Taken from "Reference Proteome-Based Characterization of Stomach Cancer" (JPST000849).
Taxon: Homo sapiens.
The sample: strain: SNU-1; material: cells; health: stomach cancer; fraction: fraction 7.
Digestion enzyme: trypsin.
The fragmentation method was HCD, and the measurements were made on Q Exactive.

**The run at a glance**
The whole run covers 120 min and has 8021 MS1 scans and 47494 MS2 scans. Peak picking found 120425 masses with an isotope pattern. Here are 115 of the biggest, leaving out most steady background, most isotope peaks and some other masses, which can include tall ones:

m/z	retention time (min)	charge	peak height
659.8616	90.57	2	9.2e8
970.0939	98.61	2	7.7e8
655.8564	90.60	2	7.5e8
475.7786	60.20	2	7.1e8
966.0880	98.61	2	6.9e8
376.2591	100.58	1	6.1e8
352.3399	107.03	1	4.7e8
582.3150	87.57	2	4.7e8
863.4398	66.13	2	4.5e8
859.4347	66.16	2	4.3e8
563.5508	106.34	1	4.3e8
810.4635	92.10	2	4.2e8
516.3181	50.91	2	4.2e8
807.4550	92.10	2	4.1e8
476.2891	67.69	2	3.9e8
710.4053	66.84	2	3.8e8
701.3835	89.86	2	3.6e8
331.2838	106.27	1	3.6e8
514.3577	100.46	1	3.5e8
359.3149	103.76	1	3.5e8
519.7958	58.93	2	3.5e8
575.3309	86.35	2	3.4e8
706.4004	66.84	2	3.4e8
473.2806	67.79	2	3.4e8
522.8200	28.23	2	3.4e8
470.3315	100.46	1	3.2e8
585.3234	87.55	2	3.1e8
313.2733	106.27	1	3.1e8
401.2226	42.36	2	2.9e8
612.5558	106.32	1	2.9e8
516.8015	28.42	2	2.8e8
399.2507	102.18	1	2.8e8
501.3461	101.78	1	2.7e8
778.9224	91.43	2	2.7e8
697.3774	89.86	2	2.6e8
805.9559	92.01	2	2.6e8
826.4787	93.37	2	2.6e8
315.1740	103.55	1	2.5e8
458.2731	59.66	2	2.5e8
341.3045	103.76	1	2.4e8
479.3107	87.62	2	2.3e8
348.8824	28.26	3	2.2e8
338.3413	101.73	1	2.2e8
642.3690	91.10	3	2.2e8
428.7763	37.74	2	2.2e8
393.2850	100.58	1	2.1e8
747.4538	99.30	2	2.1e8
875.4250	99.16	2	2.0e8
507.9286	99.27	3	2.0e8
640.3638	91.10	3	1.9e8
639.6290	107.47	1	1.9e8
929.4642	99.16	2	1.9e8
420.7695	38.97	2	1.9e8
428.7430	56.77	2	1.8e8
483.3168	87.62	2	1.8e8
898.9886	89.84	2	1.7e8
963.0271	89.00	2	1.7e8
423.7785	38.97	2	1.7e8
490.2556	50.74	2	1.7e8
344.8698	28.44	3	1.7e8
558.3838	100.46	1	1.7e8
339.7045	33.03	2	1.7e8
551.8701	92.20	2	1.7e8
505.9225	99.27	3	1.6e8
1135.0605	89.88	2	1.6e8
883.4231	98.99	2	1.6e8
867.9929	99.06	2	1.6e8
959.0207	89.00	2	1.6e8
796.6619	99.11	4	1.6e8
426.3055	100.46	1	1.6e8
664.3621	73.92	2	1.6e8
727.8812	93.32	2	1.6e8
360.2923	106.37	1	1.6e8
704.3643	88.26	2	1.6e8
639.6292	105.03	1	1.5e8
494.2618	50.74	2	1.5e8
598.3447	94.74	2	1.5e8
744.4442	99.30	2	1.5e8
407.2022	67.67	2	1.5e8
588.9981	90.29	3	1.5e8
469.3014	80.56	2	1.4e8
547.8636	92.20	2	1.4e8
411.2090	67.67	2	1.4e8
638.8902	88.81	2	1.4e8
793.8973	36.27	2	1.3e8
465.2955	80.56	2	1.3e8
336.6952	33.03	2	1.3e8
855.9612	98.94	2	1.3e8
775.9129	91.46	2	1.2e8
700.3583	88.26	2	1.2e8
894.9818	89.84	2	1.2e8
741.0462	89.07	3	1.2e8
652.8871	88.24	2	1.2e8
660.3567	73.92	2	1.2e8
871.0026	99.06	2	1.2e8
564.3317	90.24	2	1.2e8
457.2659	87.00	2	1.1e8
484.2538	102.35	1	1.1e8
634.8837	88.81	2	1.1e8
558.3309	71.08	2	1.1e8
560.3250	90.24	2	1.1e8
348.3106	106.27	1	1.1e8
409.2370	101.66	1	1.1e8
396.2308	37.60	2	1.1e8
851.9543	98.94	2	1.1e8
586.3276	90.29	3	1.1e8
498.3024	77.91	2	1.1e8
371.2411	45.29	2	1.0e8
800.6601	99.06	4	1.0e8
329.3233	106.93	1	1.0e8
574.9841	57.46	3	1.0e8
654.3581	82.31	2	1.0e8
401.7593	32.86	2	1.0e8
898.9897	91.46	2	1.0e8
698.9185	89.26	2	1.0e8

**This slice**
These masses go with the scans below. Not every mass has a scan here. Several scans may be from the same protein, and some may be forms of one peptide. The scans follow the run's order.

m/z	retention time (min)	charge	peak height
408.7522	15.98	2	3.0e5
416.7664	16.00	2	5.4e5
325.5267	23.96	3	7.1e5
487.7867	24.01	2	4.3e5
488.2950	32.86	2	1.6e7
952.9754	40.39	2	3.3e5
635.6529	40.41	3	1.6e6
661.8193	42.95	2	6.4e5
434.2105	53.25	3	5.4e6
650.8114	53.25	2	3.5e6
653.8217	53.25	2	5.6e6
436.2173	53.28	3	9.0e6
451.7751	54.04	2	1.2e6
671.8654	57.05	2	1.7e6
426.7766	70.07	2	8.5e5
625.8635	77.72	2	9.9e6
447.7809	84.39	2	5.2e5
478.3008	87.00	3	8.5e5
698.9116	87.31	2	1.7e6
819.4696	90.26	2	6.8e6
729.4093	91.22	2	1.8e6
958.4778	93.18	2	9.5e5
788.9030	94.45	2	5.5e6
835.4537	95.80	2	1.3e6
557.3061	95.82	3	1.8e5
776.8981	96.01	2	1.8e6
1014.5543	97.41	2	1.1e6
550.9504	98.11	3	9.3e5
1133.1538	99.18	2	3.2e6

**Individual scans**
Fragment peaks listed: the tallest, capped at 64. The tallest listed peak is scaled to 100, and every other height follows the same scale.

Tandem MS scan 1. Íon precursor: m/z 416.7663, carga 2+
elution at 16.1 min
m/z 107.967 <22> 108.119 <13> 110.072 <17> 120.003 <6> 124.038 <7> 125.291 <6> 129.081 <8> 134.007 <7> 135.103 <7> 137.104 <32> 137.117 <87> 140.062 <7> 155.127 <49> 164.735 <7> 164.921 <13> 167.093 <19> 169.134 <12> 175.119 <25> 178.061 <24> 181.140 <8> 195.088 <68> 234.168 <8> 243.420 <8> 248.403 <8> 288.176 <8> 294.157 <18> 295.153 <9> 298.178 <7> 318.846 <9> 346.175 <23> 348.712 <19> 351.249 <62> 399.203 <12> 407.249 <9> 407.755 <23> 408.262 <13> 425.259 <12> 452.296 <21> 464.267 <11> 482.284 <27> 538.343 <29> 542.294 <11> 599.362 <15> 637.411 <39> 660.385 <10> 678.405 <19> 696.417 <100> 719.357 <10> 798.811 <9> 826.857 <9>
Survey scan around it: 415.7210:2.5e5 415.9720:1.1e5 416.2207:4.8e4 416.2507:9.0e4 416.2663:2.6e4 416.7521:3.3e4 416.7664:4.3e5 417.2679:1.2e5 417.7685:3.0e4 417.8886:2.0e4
Peaks accounted for: y1-18 = 137.12; y1 = 155.13; b2 = 234.17; internal-TPV = 298.18; internal-PFT = 346.18; y6^2+ = 348.71; y3 = 351.25; y4 = 452.30; b4 = 482.28; internal-PFTPV = 542.29; y5 = 599.36; b6 = 678.41; y6 = 696.42
First choice: K[Label:13C(6)15N(2)]PFTPVK[Label:13C(6)15N(2)] 99%
Source protein: Phenylalanine--tRNA ligase alpha subunit (FARSA, Q9Y285)

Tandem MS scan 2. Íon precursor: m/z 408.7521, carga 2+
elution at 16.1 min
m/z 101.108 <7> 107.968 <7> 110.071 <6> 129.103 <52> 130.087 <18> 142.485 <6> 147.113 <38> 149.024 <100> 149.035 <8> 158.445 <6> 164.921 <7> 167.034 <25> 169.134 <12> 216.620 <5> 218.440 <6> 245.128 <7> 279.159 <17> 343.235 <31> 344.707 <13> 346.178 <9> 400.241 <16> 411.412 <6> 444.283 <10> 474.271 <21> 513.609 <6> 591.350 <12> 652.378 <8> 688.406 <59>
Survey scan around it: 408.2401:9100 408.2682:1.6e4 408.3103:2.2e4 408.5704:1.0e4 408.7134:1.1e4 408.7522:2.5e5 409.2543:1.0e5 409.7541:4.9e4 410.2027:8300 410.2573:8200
Peaks accounted for: a1 = 101.11; y1-18 = 129.10; y1-17 = 130.09; y1 = 147.11; internal-PF = 245.13; y3 = 343.24; y6^2+ = 344.71; internal-PFT = 346.18; parent-17^2+ = 400.24; y4 = 444.28; b4 = 474.27; y5 = 591.35; b6-18 = 652.38; y6 = 688.41
First choice: KPFTPVK 99%
Source protein: Phenylalanine--tRNA ligase alpha subunit (FARSA, Q9Y285)

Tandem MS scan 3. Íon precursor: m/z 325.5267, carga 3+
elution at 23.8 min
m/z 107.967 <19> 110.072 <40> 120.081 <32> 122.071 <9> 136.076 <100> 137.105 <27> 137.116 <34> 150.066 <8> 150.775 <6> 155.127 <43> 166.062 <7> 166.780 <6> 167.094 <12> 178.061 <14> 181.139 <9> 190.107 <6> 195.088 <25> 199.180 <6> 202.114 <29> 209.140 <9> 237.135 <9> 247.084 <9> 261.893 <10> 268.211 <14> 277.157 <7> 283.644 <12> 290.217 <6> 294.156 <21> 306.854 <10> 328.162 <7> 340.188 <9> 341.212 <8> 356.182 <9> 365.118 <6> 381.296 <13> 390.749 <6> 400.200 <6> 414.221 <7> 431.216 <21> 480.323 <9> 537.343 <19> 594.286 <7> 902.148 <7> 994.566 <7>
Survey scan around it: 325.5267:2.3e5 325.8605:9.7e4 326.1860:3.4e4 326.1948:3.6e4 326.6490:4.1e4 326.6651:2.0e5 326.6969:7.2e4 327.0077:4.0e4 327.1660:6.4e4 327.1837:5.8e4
Peaks accounted for: imm H = 110.07; imm Y = 136.08; y1-18 = 137.12; y1 = 155.13; a2 = 167.09; b2 = 195.09; internal-HV-28 = 209.14; internal-HV = 237.14; y2 = 268.21; internal-YL = 277.16; b3 = 294.16; y5^2+ = 341.21; y3 = 381.30; y6^2+ = 390.75; internal-VHY = 400.20; b4 = 431.22; b5 = 594.29
First choice: GHVHYLIK[Label:13C(6)15N(2)] 99%
Source protein: Chromodomain-helicase-DNA-binding protein 4 (CHD4, Q14839)

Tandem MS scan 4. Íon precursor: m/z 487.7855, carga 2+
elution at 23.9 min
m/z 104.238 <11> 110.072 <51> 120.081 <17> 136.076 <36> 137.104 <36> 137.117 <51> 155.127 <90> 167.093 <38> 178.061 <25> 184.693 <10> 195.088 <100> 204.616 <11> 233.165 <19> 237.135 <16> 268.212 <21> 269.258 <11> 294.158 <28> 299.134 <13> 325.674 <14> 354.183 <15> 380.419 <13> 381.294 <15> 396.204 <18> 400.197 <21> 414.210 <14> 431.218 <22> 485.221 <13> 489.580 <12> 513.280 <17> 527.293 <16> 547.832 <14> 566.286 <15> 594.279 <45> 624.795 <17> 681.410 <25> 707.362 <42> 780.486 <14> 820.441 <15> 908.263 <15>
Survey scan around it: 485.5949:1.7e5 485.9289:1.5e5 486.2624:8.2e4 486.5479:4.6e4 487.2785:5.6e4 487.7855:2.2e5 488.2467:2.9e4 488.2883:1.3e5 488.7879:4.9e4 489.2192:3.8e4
Same neutral mass as scan 3, at another charge and at about the same time. Recurring here: scan 3's b2, b3, b4, b5, y1, y2 and y3.
Peaks accounted for: imm H = 110.07; imm Y = 136.08; y1-18 = 137.12; y1 = 155.13; a2 = 167.09; b2 = 195.09; internal-HV = 237.14; y2 = 268.21; b3 = 294.16; b6^2+ = 354.18; y3 = 381.29; internal-VHY = 400.20; b4 = 431.22; internal-VHYL = 513.28; a5 = 566.29; b5 = 594.28; y5 = 681.41; b6 = 707.36; y6 = 780.49; b7 = 820.44
First choice: GHVHYLIK[Label:13C(6)15N(2)] 99%
Source protein: Chromodomain-helicase-DNA-binding protein 4 (CHD4, Q14839)

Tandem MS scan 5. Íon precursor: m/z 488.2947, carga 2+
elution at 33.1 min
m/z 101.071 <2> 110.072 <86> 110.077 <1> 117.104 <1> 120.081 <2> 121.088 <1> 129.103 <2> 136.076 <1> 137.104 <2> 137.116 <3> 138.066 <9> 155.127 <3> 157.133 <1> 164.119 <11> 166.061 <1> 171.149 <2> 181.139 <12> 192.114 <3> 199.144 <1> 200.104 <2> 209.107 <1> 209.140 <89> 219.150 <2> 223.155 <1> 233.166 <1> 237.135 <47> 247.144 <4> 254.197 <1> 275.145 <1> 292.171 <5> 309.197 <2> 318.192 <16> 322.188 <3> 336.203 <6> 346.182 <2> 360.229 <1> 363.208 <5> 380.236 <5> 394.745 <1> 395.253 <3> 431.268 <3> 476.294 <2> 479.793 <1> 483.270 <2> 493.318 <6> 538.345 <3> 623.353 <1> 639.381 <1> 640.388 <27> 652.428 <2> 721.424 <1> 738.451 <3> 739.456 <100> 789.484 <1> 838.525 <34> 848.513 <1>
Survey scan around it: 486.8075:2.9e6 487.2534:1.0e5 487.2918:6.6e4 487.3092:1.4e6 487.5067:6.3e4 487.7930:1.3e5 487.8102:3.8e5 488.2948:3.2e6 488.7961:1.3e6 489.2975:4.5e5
Peaks accounted for: imm Q = 101.07; imm H = 110.07; imm F = 120.08; internal-VV-28 = 171.15; y1 = 181.14; internal-VV = 199.14; internal-AQ = 200.10; a2 = 209.14; internal-VF-28 = 219.15; b2 = 237.14; internal-VF = 247.14; y2-17 = 292.17; y2 = 309.20; b3-18 = 318.19; b3 = 336.20; internal-VFI = 360.23; y3-17 = 363.21; y3 = 380.24; internal-VFIA = 431.27; y4-17 = 476.29; b4 = 483.27; y4 = 493.32; y5 = 640.39; y6 = 739.46; y7 = 838.53
First choice: HVVFIAQR[Label:13C(6)] 99%
Source protein: Small ribosomal subunit protein eS7 (RPS7, P62081)

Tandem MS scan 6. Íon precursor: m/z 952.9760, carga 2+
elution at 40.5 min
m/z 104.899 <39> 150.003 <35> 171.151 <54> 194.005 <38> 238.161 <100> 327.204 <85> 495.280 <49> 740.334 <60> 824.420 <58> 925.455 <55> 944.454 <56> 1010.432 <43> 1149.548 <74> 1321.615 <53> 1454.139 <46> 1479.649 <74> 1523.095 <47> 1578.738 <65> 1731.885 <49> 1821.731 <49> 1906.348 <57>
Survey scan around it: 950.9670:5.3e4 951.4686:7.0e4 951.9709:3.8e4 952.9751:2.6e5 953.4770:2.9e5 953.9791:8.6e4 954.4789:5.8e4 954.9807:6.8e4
Peaks accounted for: a2 = 171.15; y2 = 238.16; b3 = 327.20; y15^2+ = 740.33; y8 = 824.42; y9 = 925.46; parent-17^2+ = 944.45; y11 = 1149.55; y13 = 1321.62; y15 = 1479.65; y16 = 1578.74
First choice: VVQVSAGDSHTAALTDDGR[Label:13C(6)] 90%
Source protein: Regulator of chromosome condensation (RCC1, P18754)

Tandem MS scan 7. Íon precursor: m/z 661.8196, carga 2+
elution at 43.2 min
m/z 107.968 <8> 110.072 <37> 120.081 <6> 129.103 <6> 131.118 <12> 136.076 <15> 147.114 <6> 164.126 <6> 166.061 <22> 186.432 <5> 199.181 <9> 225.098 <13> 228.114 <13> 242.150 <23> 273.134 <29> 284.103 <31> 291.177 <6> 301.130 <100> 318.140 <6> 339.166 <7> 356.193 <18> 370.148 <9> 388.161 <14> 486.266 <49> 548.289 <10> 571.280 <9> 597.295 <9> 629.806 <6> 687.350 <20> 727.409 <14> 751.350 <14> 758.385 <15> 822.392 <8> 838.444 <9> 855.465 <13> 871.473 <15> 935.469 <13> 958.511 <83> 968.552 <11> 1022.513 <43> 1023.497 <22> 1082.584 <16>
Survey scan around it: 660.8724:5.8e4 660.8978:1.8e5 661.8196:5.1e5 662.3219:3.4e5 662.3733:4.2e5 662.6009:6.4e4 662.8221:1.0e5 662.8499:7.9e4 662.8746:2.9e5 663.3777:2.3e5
Peaks accounted for: imm H = 110.07; imm Y = 136.08; a2 = 273.13; b2 = 301.13; b3-18 = 370.15; b3 = 388.16; y9-18^2+ = 571.28; y5-64 = 687.35; y5 = 751.35; y6 = 822.39; y7-64 = 871.47; y7 = 935.47; y8-64 = 958.51; y8 = 1022.51
First choice: YHSLAPM[Oxidation]YYR[Label:13C(6)] 75%
Source protein: Ras-related protein Rab-5C (RAB5C, P51148) (or a close relative), if the peptide is right

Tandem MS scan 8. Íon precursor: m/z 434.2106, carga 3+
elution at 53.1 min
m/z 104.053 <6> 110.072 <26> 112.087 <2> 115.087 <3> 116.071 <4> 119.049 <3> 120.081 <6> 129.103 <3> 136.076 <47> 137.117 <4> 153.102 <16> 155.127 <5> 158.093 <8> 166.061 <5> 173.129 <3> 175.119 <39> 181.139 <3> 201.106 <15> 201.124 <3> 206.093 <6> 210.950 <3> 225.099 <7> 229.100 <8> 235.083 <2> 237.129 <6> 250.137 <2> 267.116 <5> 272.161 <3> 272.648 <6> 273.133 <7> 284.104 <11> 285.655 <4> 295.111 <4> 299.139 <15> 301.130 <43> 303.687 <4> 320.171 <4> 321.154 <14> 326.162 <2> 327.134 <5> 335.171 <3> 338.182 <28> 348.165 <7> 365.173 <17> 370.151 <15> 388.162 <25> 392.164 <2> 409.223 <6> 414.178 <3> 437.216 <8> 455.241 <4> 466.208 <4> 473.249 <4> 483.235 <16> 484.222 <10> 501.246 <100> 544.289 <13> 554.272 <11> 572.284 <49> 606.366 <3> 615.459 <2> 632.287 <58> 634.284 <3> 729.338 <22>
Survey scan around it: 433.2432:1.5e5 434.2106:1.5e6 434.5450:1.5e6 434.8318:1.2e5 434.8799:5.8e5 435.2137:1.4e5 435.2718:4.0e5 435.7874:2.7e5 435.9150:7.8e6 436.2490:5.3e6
Peaks accounted for: imm M = 104.05; imm H = 110.07; imm R-17 = 112.09; imm Y = 136.08; y1-17 = 158.09; internal-SL-28 = 173.13; y1 = 175.12; internal-PM-28 = 201.11; internal-SL = 201.12; internal-HS = 225.10; internal-PM = 229.10; internal-MY-28 = 267.12; internal-SLA = 272.16; a2 = 273.13; internal-MY = 295.11; internal-YY-28 = 299.14; b2 = 301.13; y2-18 = 320.17; y2-17 = 321.15; internal-YY = 327.13; b6^2+ = 335.17; y2 = 338.18; y5^2+ = 365.17; b3-18 = 370.15; b3 = 388.16; internal-PMY = 392.16; internal-HSLA = 409.22; a4 = 473.25; b4-18 = 483.24; y3-17 = 484.22; b4 = 501.25; a5 = 544.29; b5-18 = 554.27; b5 = 572.28; y4 = 632.29; y5 = 729.34
First choice: YHSLAPMYYR 99%
Source protein: Ras-related protein Rab-5C (RAB5C, P51148) (or a close relative)

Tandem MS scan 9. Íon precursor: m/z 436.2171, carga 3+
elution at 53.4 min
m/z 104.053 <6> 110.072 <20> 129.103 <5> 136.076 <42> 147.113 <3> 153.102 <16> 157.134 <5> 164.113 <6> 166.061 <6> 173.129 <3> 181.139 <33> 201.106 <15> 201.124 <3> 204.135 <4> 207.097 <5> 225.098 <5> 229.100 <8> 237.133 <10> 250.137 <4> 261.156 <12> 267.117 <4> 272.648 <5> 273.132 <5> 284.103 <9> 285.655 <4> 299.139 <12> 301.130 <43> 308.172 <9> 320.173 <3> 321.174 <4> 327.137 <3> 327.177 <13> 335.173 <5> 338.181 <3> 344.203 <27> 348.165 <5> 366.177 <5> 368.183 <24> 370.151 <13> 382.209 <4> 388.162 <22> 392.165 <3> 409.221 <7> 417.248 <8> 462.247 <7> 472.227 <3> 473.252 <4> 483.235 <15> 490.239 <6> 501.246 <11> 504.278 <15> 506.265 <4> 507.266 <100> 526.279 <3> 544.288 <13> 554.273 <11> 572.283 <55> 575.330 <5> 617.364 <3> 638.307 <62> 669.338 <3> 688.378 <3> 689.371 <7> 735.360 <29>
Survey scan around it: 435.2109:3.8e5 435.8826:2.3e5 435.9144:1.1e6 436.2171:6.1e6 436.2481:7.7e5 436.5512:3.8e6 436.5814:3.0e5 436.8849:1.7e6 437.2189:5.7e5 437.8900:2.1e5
Compared with scan 8, the neutral mass is about 6.02 Da heavier. Shared peaks include that scan's b2, b3, b4, b5 and b6^2+. Moved by the same mass, divided by the ion's charge: scan 8's y1 to 181.14, y2 to 344.20, y4 to 638.31, y5 to 735.36, y5^2+ to 368.18.
Peaks accounted for: imm M = 104.05; imm H = 110.07; imm Y = 136.08; y1-17 = 164.11; internal-SL-28 = 173.13; y1 = 181.14; internal-PM-28 = 201.11; internal-SL = 201.12; internal-HS = 225.10; internal-PM = 229.10; a2 = 273.13; b2 = 301.13; internal-HSL-18 = 320.17; y2-17 = 327.18; b6^2+ = 335.17; internal-HSL = 338.18; y2 = 344.20; y5^2+ = 368.18; b3-18 = 370.15; b3 = 388.16; internal-PMY = 392.17; internal-HSLA = 409.22; a4 = 473.25; b4-18 = 483.24; y3-17 = 490.24; b4 = 501.25; y3 = 507.27; a5 = 544.29; b5-18 = 554.27; b5 = 572.28; y4 = 638.31; b6 = 669.34; y5 = 735.36
First choice: YHSLAPMYYR[Label:13C(6)] 99%
Source protein: Ras-related protein Rab-5C (RAB5C, P51148) (or a close relative)

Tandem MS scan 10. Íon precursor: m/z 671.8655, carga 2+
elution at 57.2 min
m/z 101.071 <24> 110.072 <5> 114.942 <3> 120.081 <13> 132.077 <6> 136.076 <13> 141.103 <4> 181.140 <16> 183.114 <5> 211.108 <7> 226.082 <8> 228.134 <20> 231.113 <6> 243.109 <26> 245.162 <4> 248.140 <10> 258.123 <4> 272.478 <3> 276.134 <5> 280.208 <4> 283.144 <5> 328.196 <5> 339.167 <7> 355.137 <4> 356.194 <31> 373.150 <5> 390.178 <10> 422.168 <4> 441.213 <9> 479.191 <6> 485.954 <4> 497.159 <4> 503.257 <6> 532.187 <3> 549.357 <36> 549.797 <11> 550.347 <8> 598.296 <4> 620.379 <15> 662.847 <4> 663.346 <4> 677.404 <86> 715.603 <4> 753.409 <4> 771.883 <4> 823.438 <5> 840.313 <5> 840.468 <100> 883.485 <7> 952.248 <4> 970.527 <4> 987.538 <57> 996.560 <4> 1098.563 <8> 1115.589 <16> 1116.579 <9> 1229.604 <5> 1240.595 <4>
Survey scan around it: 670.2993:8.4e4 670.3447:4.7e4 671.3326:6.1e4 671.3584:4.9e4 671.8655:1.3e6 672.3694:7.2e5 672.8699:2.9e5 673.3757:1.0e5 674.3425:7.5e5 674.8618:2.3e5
Peaks accounted for: imm Q = 101.07; imm F = 120.08; imm Y = 136.08; y1 = 181.14; b2-17 = 211.11; b2 = 228.13; internal-NQ = 243.11; internal-QF-28 = 248.14; internal-QF = 276.13; y2 = 280.21; a3 = 328.20; b3-17 = 339.17; b3 = 356.19; internal-NQF = 390.18; b4 = 503.26; y6 = 620.38; parent-17^2+ = 663.35; y7 = 677.40; y8-17 = 823.44; y8 = 840.47; y9 = 987.54; y10-17 = 1098.56; y10 = 1115.59
First choice: INQFYGAPTAVR[Label:13C(6)] 99%
Source protein: Acetyl-coenzyme A synthetase 2-like, mitochondrial (ACSS1, Q9NUB1)

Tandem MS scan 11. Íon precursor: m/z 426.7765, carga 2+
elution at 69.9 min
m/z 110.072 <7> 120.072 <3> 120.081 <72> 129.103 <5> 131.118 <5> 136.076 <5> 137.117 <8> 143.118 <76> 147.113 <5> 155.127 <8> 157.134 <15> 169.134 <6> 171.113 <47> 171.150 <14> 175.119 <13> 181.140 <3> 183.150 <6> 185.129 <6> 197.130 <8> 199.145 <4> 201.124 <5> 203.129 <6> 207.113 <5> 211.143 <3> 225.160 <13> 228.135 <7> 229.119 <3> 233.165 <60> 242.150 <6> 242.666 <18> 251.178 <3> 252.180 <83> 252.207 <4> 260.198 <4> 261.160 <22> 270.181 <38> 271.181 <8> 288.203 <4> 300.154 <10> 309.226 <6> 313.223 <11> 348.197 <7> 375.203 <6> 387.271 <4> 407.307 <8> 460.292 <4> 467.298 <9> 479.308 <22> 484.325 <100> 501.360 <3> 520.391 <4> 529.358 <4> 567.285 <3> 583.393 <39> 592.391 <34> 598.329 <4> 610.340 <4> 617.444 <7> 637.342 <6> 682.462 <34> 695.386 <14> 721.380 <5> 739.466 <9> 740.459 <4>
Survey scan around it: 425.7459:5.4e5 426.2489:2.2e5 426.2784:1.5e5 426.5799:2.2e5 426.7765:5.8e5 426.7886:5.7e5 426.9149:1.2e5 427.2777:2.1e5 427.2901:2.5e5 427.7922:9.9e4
Peaks accounted for: imm F = 120.08; y1-18 = 137.12; y1 = 155.13; internal-IGG = 228.14; a2 = 233.17; y2 = 252.18; b2 = 261.16; internal-FIGG = 375.20; y5 = 479.31; y6 = 592.39; y7 = 739.47
First choice: LFIGGIPK[Label:13C(6)15N(2)] 99%
Source protein: RNA-binding protein 47 (RBM47, A0AV96)

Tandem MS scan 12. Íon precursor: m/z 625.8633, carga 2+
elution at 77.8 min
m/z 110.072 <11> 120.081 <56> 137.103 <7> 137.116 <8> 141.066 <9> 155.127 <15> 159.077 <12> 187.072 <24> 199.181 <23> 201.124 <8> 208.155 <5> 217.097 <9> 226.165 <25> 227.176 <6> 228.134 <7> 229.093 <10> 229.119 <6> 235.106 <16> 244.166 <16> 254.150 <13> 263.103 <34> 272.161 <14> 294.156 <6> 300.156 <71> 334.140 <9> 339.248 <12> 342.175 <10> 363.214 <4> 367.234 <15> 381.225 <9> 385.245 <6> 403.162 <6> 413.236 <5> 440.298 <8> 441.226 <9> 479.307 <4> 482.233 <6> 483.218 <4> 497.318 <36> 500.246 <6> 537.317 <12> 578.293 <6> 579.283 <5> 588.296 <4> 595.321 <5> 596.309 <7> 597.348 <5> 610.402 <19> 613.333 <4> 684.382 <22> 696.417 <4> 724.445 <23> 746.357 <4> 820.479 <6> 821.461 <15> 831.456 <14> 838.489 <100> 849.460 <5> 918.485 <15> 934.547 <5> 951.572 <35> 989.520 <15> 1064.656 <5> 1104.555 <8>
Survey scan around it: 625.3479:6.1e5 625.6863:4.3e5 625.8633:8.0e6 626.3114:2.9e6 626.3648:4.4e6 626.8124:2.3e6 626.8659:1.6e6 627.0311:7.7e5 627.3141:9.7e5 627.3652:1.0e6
Peaks accounted for: y1-18 = 137.12; y1 = 155.13; a2 = 159.08; b2 = 187.07; internal-LI-28 = 199.18; internal-DL-28 = 201.12; y2-18 = 208.16; y2 = 226.17; internal-LI = 227.18; internal-IN = 228.13; internal-NN = 229.09; internal-DL = 229.12; a3 = 272.16; b3 = 300.16; y3 = 339.25; internal-INN = 342.18; a4 = 385.25; b4 = 413.24; y4 = 440.30; y5-18 = 479.31; y5 = 497.32; y6 = 610.40; y7 = 724.45; y8-18 = 820.48; y8-17 = 821.46; y8 = 838.49; y9-17 = 934.55; y9 = 951.57; y10 = 1064.66
First choice: ADLINNLGTIAK[Label:13C(6)15N(2)] 99%
Source protein: Heat shock protein HSP 90-alpha (HSP90AA1, P07900) (or a close relative)

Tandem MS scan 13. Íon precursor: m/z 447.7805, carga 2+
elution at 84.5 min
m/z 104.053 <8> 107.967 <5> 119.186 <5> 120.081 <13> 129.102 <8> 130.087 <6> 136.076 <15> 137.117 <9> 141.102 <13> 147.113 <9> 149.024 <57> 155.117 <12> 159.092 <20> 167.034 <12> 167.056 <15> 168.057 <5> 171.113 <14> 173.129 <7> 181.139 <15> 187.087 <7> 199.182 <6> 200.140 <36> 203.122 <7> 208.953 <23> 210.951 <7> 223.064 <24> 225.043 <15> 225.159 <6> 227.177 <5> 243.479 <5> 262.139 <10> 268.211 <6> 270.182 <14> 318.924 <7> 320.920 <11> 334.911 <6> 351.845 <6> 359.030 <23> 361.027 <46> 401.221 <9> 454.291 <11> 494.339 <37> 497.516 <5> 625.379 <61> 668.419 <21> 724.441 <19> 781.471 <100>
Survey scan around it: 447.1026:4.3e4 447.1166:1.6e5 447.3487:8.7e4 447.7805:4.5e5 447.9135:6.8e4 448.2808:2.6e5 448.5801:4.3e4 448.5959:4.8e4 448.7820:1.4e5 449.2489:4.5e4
Peaks accounted for: imm M = 104.05; b2 = 171.11; y1 = 181.14; b3 = 270.18; b4 = 401.22; y4 = 494.34; y5 = 625.38; y6 = 724.44; y7 = 781.47
First choice: IGVMSLIR[Label:13C(6)] 99%
Source protein: Chromodomain-helicase-DNA-binding protein 4 (CHD4, Q14839)

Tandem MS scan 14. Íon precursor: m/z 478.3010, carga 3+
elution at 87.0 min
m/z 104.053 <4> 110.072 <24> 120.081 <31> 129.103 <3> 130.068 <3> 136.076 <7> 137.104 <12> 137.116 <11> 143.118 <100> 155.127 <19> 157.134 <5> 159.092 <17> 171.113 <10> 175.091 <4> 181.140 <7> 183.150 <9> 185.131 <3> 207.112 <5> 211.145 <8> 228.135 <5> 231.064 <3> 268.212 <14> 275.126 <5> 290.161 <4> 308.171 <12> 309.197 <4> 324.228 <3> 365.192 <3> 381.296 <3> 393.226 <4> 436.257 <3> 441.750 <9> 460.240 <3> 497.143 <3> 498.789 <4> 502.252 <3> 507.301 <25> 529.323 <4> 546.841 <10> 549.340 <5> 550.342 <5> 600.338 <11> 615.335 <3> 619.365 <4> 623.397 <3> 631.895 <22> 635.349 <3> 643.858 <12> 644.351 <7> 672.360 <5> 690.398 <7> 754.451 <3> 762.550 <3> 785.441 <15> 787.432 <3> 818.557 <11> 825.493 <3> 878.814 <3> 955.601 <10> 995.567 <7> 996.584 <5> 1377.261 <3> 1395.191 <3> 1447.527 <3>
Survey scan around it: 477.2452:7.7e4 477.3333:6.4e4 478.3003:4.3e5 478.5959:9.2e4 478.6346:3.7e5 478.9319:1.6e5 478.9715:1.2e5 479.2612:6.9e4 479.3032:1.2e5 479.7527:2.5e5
Peaks accounted for: imm H = 110.07; y1-18 = 137.12; a2 = 143.12; y1 = 155.13; b2 = 171.11; internal-LP-28 = 183.15; internal-LP = 211.15; b3 = 228.14; y2 = 268.21; internal-HH = 275.13; b6^2+ = 308.17; internal-LLP = 324.23; b8^2+ = 365.19; y3 = 381.30; y10^2+ = 546.84; b6 = 615.34; y12^2+ = 631.90; b7 = 672.36; y8 = 818.56; y9 = 955.60
First choice: GIGIHHGGLLPILK[Label:13C(6)15N(2)] 99%
Source protein: Exosome RNA helicase MTR4 (MTREX, P42285)

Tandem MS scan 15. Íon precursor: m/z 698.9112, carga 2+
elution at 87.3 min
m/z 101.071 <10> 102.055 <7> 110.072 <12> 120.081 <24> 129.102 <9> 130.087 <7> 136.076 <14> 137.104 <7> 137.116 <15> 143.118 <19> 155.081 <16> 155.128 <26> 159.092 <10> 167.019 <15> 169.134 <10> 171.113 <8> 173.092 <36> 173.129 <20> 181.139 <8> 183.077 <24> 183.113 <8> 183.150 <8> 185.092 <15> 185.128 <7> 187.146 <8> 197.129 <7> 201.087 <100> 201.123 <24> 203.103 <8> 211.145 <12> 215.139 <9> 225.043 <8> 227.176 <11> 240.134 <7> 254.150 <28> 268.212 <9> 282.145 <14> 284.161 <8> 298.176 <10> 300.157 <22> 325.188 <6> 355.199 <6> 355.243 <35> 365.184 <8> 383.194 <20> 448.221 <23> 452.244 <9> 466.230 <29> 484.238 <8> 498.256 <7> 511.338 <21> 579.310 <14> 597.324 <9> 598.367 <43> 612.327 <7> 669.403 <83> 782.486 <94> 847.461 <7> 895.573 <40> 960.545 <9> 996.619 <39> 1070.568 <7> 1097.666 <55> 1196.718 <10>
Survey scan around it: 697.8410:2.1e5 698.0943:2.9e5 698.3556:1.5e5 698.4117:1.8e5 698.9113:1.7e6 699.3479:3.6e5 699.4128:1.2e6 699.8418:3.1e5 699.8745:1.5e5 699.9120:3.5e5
Peaks accounted for: a1 = 102.06; y1-18 = 137.12; internal-AV-28 = 143.12; y1 = 155.13; internal-AV = 171.11; a2 = 173.09; internal-VT-28 = 173.13; b2-18 = 183.08; internal-VT-18 = 183.11; internal-TT-18 = 185.09; internal-IA = 185.13; internal-TL-28 = 187.15; internal-TL-18 = 197.13; b2 = 201.09; internal-VT = 201.12; internal-TT = 203.10; internal-TL = 215.14; internal-LI = 227.18; y2 = 268.21; b3-18 = 282.15; b3 = 300.16; y3 = 355.24; b4-18 = 383.19; b5-18 = 484.24; y5 = 511.34; b6-18 = 597.32; y6 = 598.37; y7 = 669.40; y8 = 782.49; y9 = 895.57; y10 = 996.62; y11 = 1097.67
First choice: EAVTTLIASGVSIK[Label:13C(6)15N(2)] 99%
Source protein: Calcium-transporting ATPase type 2C member 1 (ATP2C1, P98194)

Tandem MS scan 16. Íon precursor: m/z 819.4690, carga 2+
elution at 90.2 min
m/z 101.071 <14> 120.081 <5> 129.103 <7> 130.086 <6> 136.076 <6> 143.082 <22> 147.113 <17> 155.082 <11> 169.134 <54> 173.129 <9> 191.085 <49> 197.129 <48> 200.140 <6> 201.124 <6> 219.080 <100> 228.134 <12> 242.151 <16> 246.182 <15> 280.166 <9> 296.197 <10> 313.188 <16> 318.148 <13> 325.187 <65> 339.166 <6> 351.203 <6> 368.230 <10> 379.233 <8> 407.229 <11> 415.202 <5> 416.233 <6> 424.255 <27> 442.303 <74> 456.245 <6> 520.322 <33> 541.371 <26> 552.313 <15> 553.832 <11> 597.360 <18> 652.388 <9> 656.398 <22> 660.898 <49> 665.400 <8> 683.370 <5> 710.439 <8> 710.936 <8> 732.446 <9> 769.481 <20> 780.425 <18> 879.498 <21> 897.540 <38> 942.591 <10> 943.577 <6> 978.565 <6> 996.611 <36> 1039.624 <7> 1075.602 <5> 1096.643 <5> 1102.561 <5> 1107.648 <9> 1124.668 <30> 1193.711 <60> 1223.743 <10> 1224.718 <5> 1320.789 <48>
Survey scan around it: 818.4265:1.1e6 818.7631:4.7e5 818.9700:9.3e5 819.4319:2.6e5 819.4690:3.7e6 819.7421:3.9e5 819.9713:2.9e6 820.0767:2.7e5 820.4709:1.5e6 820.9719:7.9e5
Peaks accounted for: imm Q = 101.07; y1-18 = 129.10; y1-17 = 130.09; y1 = 147.11; internal-VP-28 = 169.13; a2 = 191.09; internal-VP = 197.13; internal-VQ-28 = 200.14; b2 = 219.08; internal-VQ = 228.13; internal-QL = 242.15; y2 = 246.18; internal-VPV = 296.20; b3 = 318.15; internal-PVQ = 325.19; b4 = 415.20; internal-VPVQ = 424.26; y4 = 442.30; internal-VQLD = 456.25; y5 = 541.37; internal-PVQVQ = 552.31; y10-18^2+ = 553.83; y12-17^2+ = 652.39; y6 = 656.40; y12^2+ = 660.90; internal-PVQVQL = 665.40; y13^2+ = 710.44; y13^2+ isotope = 710.94; y7 = 769.48; y8 = 897.54; y9 = 996.61; y10-17 = 1107.65; y10 = 1124.67; y11 = 1223.74; y12 = 1320.79
First choice: SMVPVQVQLDVPVVK 99%
Source protein: Regulator of chromosome condensation (RCC1, P18754)

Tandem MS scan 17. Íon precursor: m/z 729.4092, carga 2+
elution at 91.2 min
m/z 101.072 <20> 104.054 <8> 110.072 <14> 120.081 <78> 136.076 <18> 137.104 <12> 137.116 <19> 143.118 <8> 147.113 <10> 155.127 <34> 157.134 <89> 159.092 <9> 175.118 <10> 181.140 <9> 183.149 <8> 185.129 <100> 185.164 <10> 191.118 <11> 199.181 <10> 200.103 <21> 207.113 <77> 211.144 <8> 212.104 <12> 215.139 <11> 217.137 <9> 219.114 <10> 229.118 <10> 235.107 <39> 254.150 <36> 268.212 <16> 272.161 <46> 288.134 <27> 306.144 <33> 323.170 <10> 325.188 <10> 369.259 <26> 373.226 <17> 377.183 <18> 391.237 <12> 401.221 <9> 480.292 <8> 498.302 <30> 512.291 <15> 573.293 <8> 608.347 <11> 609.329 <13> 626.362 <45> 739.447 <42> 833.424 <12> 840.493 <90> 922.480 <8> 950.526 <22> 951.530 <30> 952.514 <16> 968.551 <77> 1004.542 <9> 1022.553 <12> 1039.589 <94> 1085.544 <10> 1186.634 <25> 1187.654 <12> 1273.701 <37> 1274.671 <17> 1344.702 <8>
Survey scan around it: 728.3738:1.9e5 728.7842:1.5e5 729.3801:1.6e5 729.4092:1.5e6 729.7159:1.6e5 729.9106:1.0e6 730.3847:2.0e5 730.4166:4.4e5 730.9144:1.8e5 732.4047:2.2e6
Peaks accounted for: imm Q = 101.07; imm F = 120.08; y1-18 = 137.12; y1 = 155.13; a2 = 157.13; b2 = 185.13; internal-FA-28 = 191.12; internal-AQ = 200.10; internal-SF-28 = 207.11; internal-TL = 215.14; internal-FA = 219.11; internal-SF = 235.11; b3-18 = 254.15; y2 = 268.21; b3 = 272.16; internal-ASF-18 = 288.13; internal-ASF = 306.14; y3 = 369.26; internal-ASFA = 377.18; b4-18 = 401.22; y4-18 = 480.29; y4 = 498.30; y5-18 = 608.35; y5-17 = 609.33; y5 = 626.36; y6 = 739.45; y7 = 840.49; y8-17 = 951.53; y8 = 968.55; y9-17 = 1022.55; y9 = 1039.59
First choice: LASFAQTLQETLK[Label:13C(6)15N(2)] 99%
Source protein: Endonuclease/exonuclease/phosphatase family domain-containing protein 1 (EEPD1, Q7L9B9)

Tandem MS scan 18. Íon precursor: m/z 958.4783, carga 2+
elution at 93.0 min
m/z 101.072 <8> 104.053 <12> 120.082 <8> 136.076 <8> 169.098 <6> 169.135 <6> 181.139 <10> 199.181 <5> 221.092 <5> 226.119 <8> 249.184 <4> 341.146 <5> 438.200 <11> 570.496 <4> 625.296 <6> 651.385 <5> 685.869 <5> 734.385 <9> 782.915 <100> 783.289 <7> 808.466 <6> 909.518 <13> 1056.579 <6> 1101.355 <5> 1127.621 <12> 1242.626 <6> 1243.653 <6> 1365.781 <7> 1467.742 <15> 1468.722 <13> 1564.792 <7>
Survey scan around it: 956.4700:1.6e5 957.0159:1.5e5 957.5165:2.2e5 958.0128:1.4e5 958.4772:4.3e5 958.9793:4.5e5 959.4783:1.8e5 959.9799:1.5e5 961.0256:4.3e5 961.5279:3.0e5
Peaks accounted for: imm Q = 101.07; imm M = 104.05; imm F = 120.08; imm Y = 136.08; y1 = 181.14; b2 = 221.09; y11^2+ = 685.87; y12^2+ = 734.39; y13^2+ = 782.92; y6 = 808.47; y7 = 909.52; y8 = 1056.58; y9 = 1127.62; y10 = 1242.63; y12 = 1467.74; y13 = 1564.79
First choice: YGMPPQDAFTTQWLVR[Label:13C(6)] 99%
Source protein: Chromodomain-helicase-DNA-binding protein 4 (CHD4, Q14839)

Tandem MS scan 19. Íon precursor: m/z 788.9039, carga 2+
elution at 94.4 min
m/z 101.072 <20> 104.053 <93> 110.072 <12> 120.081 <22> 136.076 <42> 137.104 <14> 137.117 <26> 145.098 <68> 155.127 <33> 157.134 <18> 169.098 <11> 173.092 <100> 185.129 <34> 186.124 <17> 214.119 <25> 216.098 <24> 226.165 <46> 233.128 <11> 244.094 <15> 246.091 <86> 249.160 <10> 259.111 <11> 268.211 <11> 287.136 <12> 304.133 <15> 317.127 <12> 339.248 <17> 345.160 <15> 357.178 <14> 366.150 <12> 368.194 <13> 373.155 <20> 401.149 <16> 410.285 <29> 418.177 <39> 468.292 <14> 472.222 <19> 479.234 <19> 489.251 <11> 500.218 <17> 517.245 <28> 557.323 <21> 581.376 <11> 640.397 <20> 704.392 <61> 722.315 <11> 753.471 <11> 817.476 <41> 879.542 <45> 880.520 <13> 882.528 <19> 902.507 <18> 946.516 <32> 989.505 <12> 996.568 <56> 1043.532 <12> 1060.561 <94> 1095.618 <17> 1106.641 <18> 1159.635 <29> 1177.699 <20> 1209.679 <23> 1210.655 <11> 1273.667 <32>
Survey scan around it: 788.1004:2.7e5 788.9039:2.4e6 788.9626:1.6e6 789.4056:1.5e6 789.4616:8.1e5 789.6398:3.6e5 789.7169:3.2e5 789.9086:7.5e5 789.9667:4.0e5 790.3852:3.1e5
Peaks accounted for: imm M = 104.05; imm F = 120.08; y1-18 = 137.12; a2 = 145.10; y1 = 155.13; internal-AI-28 = 157.13; b2 = 173.09; internal-AI = 185.13; internal-NV-28 = 186.12; internal-NV = 214.12; internal-NE-28 = 216.10; y2 = 226.17; internal-NE = 244.09; internal-MN = 246.09; b3 = 304.13; internal-AMN = 317.13; y3 = 339.25; internal-MNV = 345.16; internal-NEI = 357.18; internal-FM[Oxidation]A = 366.15; b4-17 = 401.15; y4 = 410.29; b4 = 418.18; internal-IFM[Oxidation]A = 479.23; a5 = 489.25; b5-17 = 500.22; b5 = 517.25; y5 = 557.32; y6 = 704.39; y7-64 = 753.47; y7 = 817.48; y8 = 946.52; y9-64 = 996.57; y9-17 = 1043.53; y9 = 1060.56; y10 = 1159.64; y11-64 = 1209.68; y11 = 1273.67
First choice: TAMNVNEIFM[Oxidation]AIAK[Label:13C(6)15N(2)] 99%
Source protein: Ras-related protein Rab-5C (RAB5C, P51148)

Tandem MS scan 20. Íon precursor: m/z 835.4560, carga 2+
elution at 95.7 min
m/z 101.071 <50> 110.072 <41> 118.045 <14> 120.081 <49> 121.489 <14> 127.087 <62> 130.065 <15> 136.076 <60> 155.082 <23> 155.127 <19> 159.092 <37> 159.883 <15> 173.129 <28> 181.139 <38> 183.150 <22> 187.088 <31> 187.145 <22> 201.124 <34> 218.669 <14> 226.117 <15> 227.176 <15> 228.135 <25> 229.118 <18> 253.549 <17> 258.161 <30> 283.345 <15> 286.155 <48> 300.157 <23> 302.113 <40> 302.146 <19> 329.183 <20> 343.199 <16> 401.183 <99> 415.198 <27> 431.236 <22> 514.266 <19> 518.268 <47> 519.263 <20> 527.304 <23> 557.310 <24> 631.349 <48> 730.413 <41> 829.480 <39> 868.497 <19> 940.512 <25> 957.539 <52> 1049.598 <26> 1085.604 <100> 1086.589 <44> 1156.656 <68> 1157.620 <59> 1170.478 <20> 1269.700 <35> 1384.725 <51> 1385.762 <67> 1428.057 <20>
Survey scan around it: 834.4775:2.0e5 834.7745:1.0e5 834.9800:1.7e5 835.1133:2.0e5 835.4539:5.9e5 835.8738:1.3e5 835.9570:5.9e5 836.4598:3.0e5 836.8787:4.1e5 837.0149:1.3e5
Peaks accounted for: imm Q = 101.07; imm Y = 136.08; imm W = 159.09; internal-LS-28 = 173.13; y1 = 181.14; internal-LS = 201.12; internal-QV = 228.14; internal-DL = 229.12; a2 = 258.16; b2 = 286.16; internal-DLA = 300.16; internal-WD = 302.11; b3 = 401.18; internal-WDL = 415.20; y3 = 431.24; b4 = 514.27; y4 = 518.27; y5 = 631.35; y6 = 730.41; y7 = 829.48; y8-17 = 940.51; y8 = 957.54; y9 = 1085.60; y10 = 1156.66
First choice: VWDLAQQVVLSSYR[Label:13C(6)] 99%
Source protein: Methylosome protein WDR77 (WDR77, Q9BQA1)

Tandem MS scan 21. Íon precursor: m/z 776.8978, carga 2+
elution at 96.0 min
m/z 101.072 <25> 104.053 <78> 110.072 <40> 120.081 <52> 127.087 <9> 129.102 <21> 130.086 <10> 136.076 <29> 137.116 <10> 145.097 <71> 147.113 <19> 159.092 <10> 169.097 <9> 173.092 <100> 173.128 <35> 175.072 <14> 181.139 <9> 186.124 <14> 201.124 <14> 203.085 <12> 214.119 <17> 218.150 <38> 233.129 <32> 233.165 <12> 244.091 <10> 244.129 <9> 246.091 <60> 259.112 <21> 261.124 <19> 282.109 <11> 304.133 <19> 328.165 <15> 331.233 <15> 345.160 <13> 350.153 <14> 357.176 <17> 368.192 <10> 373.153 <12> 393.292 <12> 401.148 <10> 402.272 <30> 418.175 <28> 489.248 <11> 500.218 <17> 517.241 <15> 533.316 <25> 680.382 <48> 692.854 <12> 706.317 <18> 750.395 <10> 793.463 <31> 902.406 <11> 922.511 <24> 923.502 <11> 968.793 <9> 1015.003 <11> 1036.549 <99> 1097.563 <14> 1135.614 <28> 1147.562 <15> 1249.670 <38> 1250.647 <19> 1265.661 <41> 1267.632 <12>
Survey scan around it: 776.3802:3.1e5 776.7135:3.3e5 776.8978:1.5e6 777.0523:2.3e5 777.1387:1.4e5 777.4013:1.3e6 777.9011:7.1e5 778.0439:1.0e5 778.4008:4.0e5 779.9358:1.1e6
Against scan 19, the neutral mass is about 24.01 Da lighter. Shared peaks include that scan's b2, b3, b4 and b5. Moved by the same mass: that scan's y5 to 533.32, y6 to 680.38, y7 to 793.46, y8 to 922.51, y9 to 1036.55.
Peaks accounted for: imm M = 104.05; imm F = 120.08; y1-18 = 129.10; y1-17 = 130.09; a2 = 145.10; y1 = 147.11; b2 = 173.09; internal-NV-28 = 186.12; y2-17 = 201.12; internal-AM = 203.09; internal-NV = 214.12; y2 = 218.15; internal-NE = 244.09; internal-MN = 246.09; b3 = 304.13; y3 = 331.23; internal-MNV = 345.16; internal-FMA = 350.15; internal-NEI = 357.18; b4-17 = 401.15; y4 = 402.27; b4 = 418.18; a5 = 489.25; b5-17 = 500.22; b5 = 517.24; y5 = 533.32; y6 = 680.38; y7 = 793.46; y8 = 922.51; y9 = 1036.55; y10 = 1135.61; y11 = 1249.67
First choice: TAMNVNEIFMAIAK 99%
Source protein: Ras-related protein Rab-5C (RAB5C, P51148)

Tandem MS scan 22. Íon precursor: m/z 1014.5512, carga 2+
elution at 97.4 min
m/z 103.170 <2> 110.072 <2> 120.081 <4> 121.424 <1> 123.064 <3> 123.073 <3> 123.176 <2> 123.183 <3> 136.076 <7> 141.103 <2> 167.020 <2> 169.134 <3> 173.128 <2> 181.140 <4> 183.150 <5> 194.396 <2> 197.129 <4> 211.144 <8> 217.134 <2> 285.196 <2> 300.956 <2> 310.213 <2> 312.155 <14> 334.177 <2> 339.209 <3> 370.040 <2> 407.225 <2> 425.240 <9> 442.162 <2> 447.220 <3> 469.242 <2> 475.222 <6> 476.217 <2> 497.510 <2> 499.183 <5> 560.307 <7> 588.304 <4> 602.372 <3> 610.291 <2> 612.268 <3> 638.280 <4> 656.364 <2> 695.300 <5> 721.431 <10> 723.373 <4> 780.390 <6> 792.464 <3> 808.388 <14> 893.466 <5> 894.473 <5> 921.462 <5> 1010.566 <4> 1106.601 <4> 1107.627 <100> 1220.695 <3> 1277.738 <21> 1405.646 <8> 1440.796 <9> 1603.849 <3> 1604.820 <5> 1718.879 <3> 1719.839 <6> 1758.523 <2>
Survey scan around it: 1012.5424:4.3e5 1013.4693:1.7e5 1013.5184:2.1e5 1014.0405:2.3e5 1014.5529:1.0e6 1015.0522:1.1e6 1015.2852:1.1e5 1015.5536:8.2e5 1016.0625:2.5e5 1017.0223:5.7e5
Peaks accounted for: imm F = 120.08; imm Y = 136.08; internal-PV-28 = 169.13; y1 = 181.14; a2 = 183.15; internal-PV = 197.13; b2 = 211.14; b3 = 310.21; internal-PVD = 312.16; internal-YGI = 334.18; y3 = 339.21; b4-18 = 407.23; b4 = 425.24; internal-DYY = 442.16; internal-PVDY = 475.22; internal-DYYG = 499.18; a5 = 560.31; b5 = 588.30; internal-PVDYY = 638.28; internal-PVDYYG = 695.30; y7 = 721.43; a7 = 780.39; y8 = 792.46; b7 = 808.39; b8 = 921.46; y10 = 1010.57; y11 = 1107.63; y12 = 1220.70; y13 = 1277.74; y14 = 1440.80; y15 = 1603.85; y16 = 1718.88
First choice: LPVDYYGIPFAAPTALASR[Label:13C(6)] 99%
Source protein: Ubiquitin-associated protein 2 (UBAP2, Q5T6F2)

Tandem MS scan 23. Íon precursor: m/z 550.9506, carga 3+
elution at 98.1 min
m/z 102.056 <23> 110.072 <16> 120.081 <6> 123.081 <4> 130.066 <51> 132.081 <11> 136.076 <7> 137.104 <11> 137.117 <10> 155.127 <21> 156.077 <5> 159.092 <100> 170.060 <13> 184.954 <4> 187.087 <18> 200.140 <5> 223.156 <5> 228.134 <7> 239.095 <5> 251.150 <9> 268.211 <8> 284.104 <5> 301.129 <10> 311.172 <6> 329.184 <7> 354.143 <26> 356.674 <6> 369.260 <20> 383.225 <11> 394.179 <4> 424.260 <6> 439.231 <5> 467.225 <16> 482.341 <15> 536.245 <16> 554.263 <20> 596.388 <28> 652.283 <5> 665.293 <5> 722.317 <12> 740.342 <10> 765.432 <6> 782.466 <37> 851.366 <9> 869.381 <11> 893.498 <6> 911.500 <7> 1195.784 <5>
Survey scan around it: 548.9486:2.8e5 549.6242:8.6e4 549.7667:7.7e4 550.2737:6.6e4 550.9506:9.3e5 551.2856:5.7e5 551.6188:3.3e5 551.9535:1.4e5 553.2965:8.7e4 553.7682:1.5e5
Peaks accounted for: imm E = 102.06; imm H = 110.07; y1-18 = 137.12; y1 = 155.13; imm W = 159.09; internal-NL-28 = 200.14; internal-HL-28 = 223.16; internal-NL = 228.13; internal-HL = 251.15; y2 = 268.21; internal-WN = 301.13; internal-NLT-18 = 311.17; internal-NLT = 329.18; b3 = 354.14; y3 = 369.26; y6-17^2+ = 383.23; a4 = 439.23; b4 = 467.23; y4 = 482.34; b5-18 = 536.25; b5 = 554.26; y5 = 596.39; b6-18 = 722.32; b6 = 740.34; y6-17 = 765.43; y6 = 782.47; b7-18 = 851.37; b7 = 869.38; y7-18 = 893.50; y7 = 911.50
First choice: TDHLSWEWNLTIK[Label:13C(6)15N(2)] 99%
Source protein: Rho GDP-dissociation inhibitor 1 (ARHGDIA, P52565)

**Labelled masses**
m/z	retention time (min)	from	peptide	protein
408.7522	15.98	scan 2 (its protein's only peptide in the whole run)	KPFTPVK	FARSA (rests on one peptide)
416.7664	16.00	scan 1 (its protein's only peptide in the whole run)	K[Label:13C(6)15N(2)]PFTPVK[Label:13C(6)15N(2)]	FARSA (rests on one peptide)
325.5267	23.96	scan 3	GHVHYLIK[Label:13C(6)15N(2)]	CHD4
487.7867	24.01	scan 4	GHVHYLIK[Label:13C(6)15N(2)]	CHD4
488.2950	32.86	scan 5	HVVFIAQR[Label:13C(6)]	RPS7
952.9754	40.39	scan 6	VVQVSAGDSHTAALTDDGR[Label:13C(6)]	RCC1
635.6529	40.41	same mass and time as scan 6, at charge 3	VVQVSAGDSHTAALTDDGR[Label:13C(6)]	RCC1
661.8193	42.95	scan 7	YHSLAPM[Oxidation]YYR[Label:13C(6)] (uncertain)	RAB5C (or a close relative), if the peptide is right
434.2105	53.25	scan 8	YHSLAPMYYR	RAB5C (or a close relative)
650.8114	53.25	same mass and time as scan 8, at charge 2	YHSLAPMYYR	RAB5C (or a close relative)
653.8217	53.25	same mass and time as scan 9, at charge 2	YHSLAPMYYR[Label:13C(6)]	RAB5C (or a close relative)
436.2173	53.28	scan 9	YHSLAPMYYR[Label:13C(6)]	RAB5C (or a close relative)
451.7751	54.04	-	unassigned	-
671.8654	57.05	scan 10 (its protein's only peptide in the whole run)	INQFYGAPTAVR[Label:13C(6)]	ACSS1 (rests on one peptide)
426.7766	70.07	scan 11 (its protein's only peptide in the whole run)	LFIGGIPK[Label:13C(6)15N(2)]	RBM47 (rests on one peptide)
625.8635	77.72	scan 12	ADLINNLGTIAK[Label:13C(6)15N(2)]	HSP90AA1 (or a close relative)
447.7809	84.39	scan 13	IGVMSLIR[Label:13C(6)]	CHD4
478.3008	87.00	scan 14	GIGIHHGGLLPILK[Label:13C(6)15N(2)]	MTREX
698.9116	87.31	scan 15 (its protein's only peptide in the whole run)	EAVTTLIASGVSIK[Label:13C(6)15N(2)]	ATP2C1 (rests on one peptide)
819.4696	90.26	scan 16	SMVPVQVQLDVPVVK	RCC1
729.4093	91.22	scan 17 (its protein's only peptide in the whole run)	LASFAQTLQETLK[Label:13C(6)15N(2)]	EEPD1 (rests on one peptide)
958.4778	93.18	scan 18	YGMPPQDAFTTQWLVR[Label:13C(6)]	CHD4
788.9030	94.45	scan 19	TAMNVNEIFM[Oxidation]AIAK[Label:13C(6)15N(2)]	RAB5C
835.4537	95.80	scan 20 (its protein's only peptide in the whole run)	VWDLAQQVVLSSYR[Label:13C(6)]	WDR77 (rests on one peptide)
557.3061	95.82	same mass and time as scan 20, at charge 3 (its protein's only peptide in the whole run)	VWDLAQQVVLSSYR[Label:13C(6)]	WDR77 (rests on one peptide)
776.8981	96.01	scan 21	TAMNVNEIFMAIAK	RAB5C
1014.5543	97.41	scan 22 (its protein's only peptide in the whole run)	LPVDYYGIPFAAPTALASR[Label:13C(6)]	UBAP2 (rests on one peptide)
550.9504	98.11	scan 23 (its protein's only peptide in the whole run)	TDHLSWEWNLTIK[Label:13C(6)15N(2)]	ARHGDIA (rests on one peptide)
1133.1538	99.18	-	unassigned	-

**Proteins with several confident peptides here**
- Scans 3, 4, 13 and 18: 3 peptides of Chromodomain-helicase-DNA-binding protein 4 (CHD4, Q14839). These scans cover residues 636-643, 1431-1446 and 1496-1503 of its 1912 residues.
- Scans 6 and 16: 2 peptides of Regulator of chromosome condensation (RCC1, P18754). These scans cover residues 121-139 and 162-176 of its 421 residues.
- Scans 8, 9, 19 and 21: 2 peptides of Ras-related protein Rab-5C (RAB5C, P51148). These scans cover residues 83-92 and 167-180 of its 216 residues. 1 of the peptides could also come from a close relative. Scan 7 may belong here too.